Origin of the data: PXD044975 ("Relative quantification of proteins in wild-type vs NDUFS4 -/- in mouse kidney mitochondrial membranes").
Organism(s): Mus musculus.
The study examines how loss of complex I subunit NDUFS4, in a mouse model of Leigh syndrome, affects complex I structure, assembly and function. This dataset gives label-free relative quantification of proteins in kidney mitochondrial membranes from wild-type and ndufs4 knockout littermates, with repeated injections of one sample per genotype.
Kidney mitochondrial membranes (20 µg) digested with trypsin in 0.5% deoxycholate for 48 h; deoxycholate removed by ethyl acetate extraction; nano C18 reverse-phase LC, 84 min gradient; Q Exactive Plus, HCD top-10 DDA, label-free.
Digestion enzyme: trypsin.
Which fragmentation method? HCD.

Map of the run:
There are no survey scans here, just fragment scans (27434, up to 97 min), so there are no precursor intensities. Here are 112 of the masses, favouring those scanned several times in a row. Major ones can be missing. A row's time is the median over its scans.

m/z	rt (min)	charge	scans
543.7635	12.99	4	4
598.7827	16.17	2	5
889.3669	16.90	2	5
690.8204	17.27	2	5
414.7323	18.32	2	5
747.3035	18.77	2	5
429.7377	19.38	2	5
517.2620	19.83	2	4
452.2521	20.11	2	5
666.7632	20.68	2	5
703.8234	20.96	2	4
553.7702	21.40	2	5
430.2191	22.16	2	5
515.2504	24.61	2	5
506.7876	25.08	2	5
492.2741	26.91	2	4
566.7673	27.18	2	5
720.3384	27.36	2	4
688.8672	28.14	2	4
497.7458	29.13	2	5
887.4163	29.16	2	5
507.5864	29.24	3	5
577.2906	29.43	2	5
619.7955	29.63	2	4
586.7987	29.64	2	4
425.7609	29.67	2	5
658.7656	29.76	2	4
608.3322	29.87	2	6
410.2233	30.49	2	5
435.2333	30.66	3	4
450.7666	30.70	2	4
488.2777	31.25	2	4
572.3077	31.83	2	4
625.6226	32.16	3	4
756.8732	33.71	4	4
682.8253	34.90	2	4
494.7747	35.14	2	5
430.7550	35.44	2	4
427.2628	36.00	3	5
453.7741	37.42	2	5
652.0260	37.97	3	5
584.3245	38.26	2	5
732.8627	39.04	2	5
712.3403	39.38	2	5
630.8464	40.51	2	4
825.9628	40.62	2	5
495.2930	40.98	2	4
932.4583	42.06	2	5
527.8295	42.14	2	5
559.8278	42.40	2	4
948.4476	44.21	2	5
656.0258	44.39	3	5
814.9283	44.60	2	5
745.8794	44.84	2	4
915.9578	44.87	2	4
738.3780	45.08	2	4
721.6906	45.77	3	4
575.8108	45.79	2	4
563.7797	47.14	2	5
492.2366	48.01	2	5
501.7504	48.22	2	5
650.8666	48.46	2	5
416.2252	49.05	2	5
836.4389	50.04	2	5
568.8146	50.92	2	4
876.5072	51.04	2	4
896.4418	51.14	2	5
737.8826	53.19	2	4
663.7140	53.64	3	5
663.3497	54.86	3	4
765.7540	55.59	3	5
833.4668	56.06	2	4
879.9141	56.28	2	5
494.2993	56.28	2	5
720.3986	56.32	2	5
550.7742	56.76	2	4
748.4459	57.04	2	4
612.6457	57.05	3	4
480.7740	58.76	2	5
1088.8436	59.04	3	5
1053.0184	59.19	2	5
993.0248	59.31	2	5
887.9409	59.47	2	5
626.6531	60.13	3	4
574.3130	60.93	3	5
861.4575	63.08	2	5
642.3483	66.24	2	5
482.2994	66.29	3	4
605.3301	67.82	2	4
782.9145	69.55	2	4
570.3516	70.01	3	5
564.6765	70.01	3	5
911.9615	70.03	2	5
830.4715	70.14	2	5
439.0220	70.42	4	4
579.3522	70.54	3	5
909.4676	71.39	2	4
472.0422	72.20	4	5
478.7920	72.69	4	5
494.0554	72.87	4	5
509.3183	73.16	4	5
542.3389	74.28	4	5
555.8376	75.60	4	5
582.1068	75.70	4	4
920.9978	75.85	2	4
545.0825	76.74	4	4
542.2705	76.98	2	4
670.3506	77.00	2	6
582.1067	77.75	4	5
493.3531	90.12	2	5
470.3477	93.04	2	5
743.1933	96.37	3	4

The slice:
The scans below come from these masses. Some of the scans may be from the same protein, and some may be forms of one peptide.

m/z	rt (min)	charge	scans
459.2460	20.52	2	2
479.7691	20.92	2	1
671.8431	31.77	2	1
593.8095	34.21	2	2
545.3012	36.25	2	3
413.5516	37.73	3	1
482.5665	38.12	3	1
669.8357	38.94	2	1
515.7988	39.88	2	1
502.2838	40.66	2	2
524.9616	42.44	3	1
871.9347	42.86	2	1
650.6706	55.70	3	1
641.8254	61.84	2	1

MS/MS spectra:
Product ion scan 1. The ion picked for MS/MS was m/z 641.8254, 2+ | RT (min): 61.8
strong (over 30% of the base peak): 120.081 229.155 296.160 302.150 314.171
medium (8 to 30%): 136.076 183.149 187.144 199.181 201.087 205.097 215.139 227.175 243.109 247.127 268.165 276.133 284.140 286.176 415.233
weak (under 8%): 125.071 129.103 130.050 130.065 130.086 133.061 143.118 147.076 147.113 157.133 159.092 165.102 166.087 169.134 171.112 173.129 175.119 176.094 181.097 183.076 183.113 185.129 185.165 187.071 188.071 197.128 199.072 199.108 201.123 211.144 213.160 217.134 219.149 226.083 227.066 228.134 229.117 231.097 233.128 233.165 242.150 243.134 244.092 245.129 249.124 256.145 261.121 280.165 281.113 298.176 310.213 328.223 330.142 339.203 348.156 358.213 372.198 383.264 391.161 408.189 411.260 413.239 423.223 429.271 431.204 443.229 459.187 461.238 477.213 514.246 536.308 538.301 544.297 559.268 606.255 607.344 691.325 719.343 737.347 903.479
Ranked matches: {"TIITYPWFQN": 0.90}
Ions assigned:
120.08,Imm-F
187.14,a2+
215.14,b2+
136.08,Imm-Y
243.11,y2-H2O+
411.26,b4-H2O+
133.06,y1+
197.13,b2-H2O+
244.09,y2-NH3+
261.12,y2+
328.22,b3+
159.09,Imm-W
408.19,y3+
691.33,y5+
429.27,b4+
391.16,y3-NH3+
310.21,b3-H2O+

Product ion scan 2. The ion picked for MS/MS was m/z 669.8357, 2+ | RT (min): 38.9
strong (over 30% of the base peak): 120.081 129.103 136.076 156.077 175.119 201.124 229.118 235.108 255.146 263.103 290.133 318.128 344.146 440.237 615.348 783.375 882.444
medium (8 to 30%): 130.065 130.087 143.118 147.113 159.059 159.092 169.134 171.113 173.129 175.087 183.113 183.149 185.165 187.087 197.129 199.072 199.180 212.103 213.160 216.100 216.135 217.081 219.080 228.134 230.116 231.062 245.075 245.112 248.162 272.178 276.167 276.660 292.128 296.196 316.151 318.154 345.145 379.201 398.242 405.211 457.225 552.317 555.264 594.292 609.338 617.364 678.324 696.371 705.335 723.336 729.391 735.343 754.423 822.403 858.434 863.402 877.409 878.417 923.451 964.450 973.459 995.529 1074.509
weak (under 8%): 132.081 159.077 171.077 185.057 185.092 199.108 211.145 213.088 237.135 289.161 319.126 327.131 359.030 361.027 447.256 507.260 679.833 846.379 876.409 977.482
Ranked matches: {"DDLLVDLDHQR": 0.90}
Ions assigned:
344.15,b3+
440.24,y3+
882.44,y7+
783.38,y6+
175.12,y1+
231.06,b2+
316.15,a3+
995.53,y8+
457.23,b4+
555.26,y4+

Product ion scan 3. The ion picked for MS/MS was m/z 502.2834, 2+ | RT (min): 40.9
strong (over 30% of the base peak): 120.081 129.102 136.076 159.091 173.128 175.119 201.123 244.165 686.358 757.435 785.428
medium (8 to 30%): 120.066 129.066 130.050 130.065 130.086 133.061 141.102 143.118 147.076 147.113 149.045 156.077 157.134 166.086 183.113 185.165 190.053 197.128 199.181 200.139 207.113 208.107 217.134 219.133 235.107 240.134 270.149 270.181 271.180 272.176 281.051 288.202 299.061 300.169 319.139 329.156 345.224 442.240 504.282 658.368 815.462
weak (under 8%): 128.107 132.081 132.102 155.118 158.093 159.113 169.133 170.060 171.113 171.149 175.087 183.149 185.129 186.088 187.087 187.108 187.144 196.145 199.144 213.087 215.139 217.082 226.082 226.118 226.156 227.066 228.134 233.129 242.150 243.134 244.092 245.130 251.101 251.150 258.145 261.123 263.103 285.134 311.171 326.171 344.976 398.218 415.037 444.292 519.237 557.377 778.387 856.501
Ranked matches: {"RGDLPFVVT": 0.99}
Ions assigned:
120.08,Imm-F
686.36,b6+
785.43,b7+
757.44,a7+
201.12,y2-H2O+
442.24,b4+
219.13,y2+
658.37,a6+
329.16,b3+
120.07,y1+
270.15,b5++
326.17,internal DLP

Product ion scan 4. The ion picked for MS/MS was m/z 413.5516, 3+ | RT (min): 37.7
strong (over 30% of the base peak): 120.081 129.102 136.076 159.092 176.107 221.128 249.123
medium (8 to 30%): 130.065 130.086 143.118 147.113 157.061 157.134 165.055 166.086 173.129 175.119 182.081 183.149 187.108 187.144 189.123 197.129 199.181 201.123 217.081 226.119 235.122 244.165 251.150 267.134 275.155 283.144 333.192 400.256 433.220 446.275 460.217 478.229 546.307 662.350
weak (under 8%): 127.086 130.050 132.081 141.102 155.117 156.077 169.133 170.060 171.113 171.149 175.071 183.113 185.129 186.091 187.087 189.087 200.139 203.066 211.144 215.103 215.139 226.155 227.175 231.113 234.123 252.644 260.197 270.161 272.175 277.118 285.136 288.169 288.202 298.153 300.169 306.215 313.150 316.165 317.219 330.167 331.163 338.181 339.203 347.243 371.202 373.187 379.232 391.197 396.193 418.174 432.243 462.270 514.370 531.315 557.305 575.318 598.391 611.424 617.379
Ranked matches: {"SDKFVSELWK": 0.99}
Ions assigned:
120.08,Imm-F
129.10,y1-H2O+
159.09,Imm-W
333.19,y2+
147.11,y1+
478.23,b4+
166.09,b3++
130.09,y1-NH3+
446.28,y3+
662.35,y5+
460.22,b4-H2O+
331.16,b3+
330.17,internal SEL
316.17,y2-NH3+
203.07,b2+
575.32,y4+
313.15,b3-H2O+
175.07,a2+
462.27,internal KFVS
557.31,y4-H2O+
391.20,internal DKF

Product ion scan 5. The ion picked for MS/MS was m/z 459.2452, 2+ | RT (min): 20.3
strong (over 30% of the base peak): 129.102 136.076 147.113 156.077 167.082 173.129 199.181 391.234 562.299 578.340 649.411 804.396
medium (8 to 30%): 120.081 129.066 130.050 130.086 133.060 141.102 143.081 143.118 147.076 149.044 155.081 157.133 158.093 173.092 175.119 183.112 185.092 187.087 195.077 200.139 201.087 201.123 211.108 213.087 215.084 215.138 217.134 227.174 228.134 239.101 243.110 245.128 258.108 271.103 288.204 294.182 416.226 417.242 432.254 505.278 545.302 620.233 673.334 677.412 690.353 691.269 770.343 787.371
Ranked matches: {"INQGNPFK": 0.99}
Ions assigned:
391.23,y3+
129.10,y1-H2O+
804.40,y7+
147.11,y1+
562.30,y5+
673.33,y6-NH3+
120.08,Imm-F
690.35,y6+
787.37,y7-NH3+
130.09,y1-NH3+
228.13,b2+
211.11,b2-NH3+
294.18,y2+
505.28,y4+
200.14,a2+

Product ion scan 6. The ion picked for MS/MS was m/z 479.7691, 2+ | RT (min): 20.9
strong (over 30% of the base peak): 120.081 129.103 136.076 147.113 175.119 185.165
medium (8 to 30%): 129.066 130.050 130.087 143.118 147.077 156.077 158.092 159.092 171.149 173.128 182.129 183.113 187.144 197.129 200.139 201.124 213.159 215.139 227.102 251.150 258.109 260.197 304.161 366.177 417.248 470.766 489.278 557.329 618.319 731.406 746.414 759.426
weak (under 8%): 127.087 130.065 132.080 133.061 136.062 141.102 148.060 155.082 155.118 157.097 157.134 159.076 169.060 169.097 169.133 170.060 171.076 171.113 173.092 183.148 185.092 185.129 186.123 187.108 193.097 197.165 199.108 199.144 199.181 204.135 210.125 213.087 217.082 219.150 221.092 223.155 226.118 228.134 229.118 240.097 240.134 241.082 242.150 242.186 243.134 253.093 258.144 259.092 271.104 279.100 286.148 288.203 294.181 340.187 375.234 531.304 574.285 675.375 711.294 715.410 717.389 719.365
Ranked matches: {"QVLENSLR": 0.90}
Ions assigned:
175.12,y1+
731.41,y6+
618.32,y5+
489.28,y4+
200.14,a2+
470.77,parent-H2O++
158.09,y1-NH3+
210.13,b2-H2O+
375.23,y3+
228.13,b2+
288.20,y2+

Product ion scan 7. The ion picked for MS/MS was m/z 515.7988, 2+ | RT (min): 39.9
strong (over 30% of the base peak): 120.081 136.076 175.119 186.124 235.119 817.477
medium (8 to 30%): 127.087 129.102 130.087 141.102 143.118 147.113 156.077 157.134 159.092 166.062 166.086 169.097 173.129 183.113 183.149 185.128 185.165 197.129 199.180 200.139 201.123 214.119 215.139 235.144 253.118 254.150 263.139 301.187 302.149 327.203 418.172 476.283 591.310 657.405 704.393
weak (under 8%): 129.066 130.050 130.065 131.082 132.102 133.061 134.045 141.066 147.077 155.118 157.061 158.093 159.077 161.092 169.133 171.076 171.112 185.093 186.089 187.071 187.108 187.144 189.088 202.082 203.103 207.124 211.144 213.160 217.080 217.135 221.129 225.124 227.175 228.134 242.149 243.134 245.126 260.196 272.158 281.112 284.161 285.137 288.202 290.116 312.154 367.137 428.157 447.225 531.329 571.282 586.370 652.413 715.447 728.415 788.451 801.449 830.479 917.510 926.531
Ranked matches: {"NVLLDTLSR": 0.99}
Ions assigned:
186.12,a2+
817.48,y7+
175.12,y1+
476.28,y4+
704.39,y6+
214.12,b2+
591.31,y5+
327.20,b3+
158.09,y1-NH3+
245.13,y2-NH3+

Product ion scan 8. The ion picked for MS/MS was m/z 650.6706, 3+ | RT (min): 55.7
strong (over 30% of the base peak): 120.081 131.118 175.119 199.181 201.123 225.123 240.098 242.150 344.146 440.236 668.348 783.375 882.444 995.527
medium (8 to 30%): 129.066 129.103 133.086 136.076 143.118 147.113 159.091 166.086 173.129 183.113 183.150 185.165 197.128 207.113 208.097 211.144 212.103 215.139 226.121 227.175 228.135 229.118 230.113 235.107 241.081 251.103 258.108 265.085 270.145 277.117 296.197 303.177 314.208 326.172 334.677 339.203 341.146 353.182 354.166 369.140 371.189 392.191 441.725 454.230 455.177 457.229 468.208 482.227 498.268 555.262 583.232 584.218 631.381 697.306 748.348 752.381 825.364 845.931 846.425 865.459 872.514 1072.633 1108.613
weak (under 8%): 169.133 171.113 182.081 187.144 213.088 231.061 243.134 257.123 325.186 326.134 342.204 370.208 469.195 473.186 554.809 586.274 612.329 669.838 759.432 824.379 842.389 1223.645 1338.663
Compared with scan 2, this peptide measures about 611.33 Da heavier. Shared peaks include that scan's y1+, y3+, y4+, y6+, y7+ and y8+. Shifted by that mass: that scan's b2+ to 842.39 (b7+ here).
Ranked matches: {"LQQELDDLLVDLDHQR": 0.99}
Ions assigned:
783.38,y6+
440.24,y3+
882.44,y7+
242.15,b2+
344.15,internal LDD
668.35,y5+
225.12,b2-NH3+
995.53,y8+
175.12,y1+
555.26,y4+
303.18,y2+
441.73,y7++
457.23,internal LDDL
353.18,b3-NH3+
1108.61,y9+
498.27,y8++
845.93,y14-H2O++
392.19,y6++
825.36,b7-NH3+
482.23,b4-NH3+
334.68,y5++
370.21,b3+
342.20,internal DLL
669.84,y11++
842.39,b7+
1223.65,y10+
824.38,b7-H2O+
1338.66,y11+
554.81,y9++
473.19,internal ELDD

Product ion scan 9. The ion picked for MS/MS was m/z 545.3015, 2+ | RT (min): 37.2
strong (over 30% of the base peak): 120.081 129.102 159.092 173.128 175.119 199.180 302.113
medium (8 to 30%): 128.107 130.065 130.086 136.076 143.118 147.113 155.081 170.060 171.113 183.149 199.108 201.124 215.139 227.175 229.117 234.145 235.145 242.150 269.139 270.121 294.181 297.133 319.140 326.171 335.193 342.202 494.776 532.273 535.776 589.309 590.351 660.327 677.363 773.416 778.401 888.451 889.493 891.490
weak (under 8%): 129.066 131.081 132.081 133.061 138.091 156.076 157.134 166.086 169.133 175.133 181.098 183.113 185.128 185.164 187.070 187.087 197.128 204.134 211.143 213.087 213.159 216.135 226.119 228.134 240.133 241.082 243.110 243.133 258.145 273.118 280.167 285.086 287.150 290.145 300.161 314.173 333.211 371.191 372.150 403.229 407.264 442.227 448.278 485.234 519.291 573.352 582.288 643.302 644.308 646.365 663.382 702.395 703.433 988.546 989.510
Ranked matches: {"TPLDQQLFK": 0.95}
Ions assigned:
120.08,Imm-F
129.10,y1-H2O+
171.11,a2+
891.49,y7+
147.11,y1+
130.09,y1-NH3+
494.78,y8++
294.18,y2+
199.11,b2+
663.38,y5+
407.26,y3+
181.10,b2-H2O+
988.55,y8+

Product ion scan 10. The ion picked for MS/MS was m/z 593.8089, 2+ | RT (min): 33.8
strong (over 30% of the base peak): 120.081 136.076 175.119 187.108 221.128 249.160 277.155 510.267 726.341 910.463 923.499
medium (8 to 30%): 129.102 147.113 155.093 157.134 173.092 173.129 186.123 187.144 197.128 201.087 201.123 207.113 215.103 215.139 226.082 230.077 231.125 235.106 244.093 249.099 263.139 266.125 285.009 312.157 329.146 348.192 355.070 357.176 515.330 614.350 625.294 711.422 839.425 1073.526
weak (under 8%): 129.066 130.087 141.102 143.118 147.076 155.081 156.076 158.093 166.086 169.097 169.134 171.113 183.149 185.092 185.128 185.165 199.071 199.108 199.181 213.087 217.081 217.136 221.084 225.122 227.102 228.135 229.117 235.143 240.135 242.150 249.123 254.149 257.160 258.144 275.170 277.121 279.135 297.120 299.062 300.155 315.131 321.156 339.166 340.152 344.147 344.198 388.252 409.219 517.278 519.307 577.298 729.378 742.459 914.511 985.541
Ranked matches: {"IYAITDTAYR": 0.99}
Ions assigned:
136.08,Imm-Y
249.16,a2+
910.46,y8+
277.16,b2+
726.34,y6+
510.27,y4+
175.12,y1+
348.19,b3+
839.43,y7+
625.29,y5+
1073.53,y9+
321.16,y2-NH3+
158.09,y1-NH3+
409.22,y3+

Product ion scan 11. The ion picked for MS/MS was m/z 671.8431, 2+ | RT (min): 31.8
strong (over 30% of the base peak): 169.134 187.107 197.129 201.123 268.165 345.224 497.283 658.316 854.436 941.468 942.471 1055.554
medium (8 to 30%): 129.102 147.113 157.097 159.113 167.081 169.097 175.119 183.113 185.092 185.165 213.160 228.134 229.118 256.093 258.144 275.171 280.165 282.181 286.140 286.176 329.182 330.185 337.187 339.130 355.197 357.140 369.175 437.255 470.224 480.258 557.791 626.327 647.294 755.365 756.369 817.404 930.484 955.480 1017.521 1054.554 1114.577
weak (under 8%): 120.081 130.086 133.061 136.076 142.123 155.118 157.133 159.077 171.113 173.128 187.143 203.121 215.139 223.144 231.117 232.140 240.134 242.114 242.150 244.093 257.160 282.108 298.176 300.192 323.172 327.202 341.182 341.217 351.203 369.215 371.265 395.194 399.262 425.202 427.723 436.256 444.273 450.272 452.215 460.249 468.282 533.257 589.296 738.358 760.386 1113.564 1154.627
Ranked matches: {"IDPSLGLNEEQK": 0.90}
Ions assigned:
201.12,a2+
817.40,y7+
229.12,b2+
557.79,y10++
1017.52,y9+
930.48,y8+
129.10,y1-H2O+
1114.58,y10+
147.11,y1+
275.17,y2+
258.14,y2-NH3+
647.29,y5+
130.09,y1-NH3+
760.39,y6+
257.16,y2-H2O+
533.26,y4+
298.18,a3+
395.19,b4-H2O+

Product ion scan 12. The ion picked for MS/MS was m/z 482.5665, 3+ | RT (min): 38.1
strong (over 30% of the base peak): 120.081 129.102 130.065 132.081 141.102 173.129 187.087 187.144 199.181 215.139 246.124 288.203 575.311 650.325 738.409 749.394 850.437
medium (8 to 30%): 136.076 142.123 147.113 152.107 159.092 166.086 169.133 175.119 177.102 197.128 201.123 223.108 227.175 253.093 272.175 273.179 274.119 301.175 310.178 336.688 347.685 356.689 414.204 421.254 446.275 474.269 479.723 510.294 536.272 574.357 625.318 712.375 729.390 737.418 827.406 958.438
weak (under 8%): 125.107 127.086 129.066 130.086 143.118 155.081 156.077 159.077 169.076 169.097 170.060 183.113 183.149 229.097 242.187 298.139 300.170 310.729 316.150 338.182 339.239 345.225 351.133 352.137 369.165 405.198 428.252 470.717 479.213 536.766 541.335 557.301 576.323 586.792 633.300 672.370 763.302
Ranked matches: {"SWTLMDHTGELR": 0.99}
Ions assigned:
246.12,a2+
288.20,y2+
575.31,y5+
175.12,y1+
712.38,y6+
159.09,Imm-W
274.12,b2+
474.27,y4+
958.44,y8+
356.69,y6++
536.27,y9++
827.41,y7+
479.72,y8++
414.20,y7++
347.69,y6-H2O++
557.30,y5-H2O+
405.20,y7-H2O++
586.79,y10++
470.72,y8-H2O++

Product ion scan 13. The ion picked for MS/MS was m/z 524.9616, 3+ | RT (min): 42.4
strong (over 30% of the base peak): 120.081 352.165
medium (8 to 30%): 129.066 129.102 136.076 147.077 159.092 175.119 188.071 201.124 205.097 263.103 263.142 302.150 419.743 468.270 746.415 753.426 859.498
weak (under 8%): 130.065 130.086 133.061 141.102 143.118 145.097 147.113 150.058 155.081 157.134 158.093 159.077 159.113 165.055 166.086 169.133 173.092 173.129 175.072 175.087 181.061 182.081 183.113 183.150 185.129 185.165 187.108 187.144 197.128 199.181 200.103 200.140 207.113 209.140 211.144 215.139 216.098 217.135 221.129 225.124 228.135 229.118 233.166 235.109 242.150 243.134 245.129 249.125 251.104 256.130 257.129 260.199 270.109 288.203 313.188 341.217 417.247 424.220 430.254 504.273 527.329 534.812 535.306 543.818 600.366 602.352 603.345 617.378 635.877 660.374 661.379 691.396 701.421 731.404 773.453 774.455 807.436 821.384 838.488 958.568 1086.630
Ranked matches: {"SSQALQVLENSLRK": 0.99}
Ions assigned:
129.10,y1-H2O+
859.50,y7+
746.42,y6+
147.08,a2+
147.11,y1+
535.31,y9-NH3++
617.38,y5+
175.07,b2+
958.57,y8+
130.09,y1-NH3+
200.14,y3-NH3++
600.37,y10++
635.88,y11++
691.40,y12-NH3++
534.81,y9-H2O++
543.82,y9++
1086.63,y9+
430.25,y7++

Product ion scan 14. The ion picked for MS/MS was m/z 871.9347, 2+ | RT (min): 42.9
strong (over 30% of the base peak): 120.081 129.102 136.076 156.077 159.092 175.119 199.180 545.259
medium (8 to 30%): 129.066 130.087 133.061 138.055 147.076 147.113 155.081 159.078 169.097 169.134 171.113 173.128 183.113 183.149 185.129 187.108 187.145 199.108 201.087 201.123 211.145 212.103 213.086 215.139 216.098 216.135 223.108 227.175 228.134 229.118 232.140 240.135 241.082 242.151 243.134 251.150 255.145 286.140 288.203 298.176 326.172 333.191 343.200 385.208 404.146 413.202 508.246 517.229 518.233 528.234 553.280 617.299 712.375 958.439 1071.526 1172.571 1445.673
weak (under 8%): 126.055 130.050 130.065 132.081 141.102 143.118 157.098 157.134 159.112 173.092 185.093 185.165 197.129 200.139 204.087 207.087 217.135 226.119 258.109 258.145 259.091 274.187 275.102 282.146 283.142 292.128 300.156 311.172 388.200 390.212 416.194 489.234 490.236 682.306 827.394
Against scan 12, the neutral mass is about 297.18 Da heavier. Shared peaks include scan 12's y1+, y2+, y6+, y7+ and y8+.
Ranked matches: {"TPVSWTLMDHTGELR": 0.95}
Ions assigned:
159.09,Imm-W
175.12,y1+
171.11,a2+
712.38,y6+
1172.57,y10+
199.11,b2+
288.20,y2+
1445.67,y12+
298.18,b3+
1071.53,y9+
958.44,y8+
385.21,b4+
553.28,b5-H2O+
827.39,y7+

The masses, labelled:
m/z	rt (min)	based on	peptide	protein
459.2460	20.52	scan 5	INQGNPFK	Keg1
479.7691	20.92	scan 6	QVLENSLR	Keg1
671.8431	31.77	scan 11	IDPSLGLNEEQK	Acad8
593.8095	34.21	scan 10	IYAITDTAYR	Myh9
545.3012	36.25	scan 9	TPLDQQLFK	Keg1
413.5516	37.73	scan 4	SDKFVSELWK	Myh9
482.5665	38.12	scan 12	SWTLMDHTGELR	Keg1
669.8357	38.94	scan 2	DDLLVDLDHQR	Myh9
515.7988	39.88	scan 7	NVLLDTLSR	Lrpap1
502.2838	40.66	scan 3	RGDLPFVVT	Myh9
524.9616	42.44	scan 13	SSQALQVLENSLRK	Keg1
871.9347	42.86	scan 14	TPVSWTLMDHTGELR	Keg1
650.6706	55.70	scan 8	LQQELDDLLVDLDHQR	Myh9
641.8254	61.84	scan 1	TIITYPWFQN	Gnaq (or a close relative)

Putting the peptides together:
- Scans 2, 3, 4, 8 and 10: 5 peptides of Myosin-9 (Myh9, Q8VDD5). These scans cover residues 150-159, 604-613, 1418-1433 and 1923-1931 of its 1960 residues.
- Scans 5, 6, 9, 12, 13 and 14: 6 peptides of Glycine N-acyltransferase-like protein Keg1 (Keg1, Q9DCY0). These scans cover residues 6-19, 34-41, 160-168 and 214-228 of its 295 residues.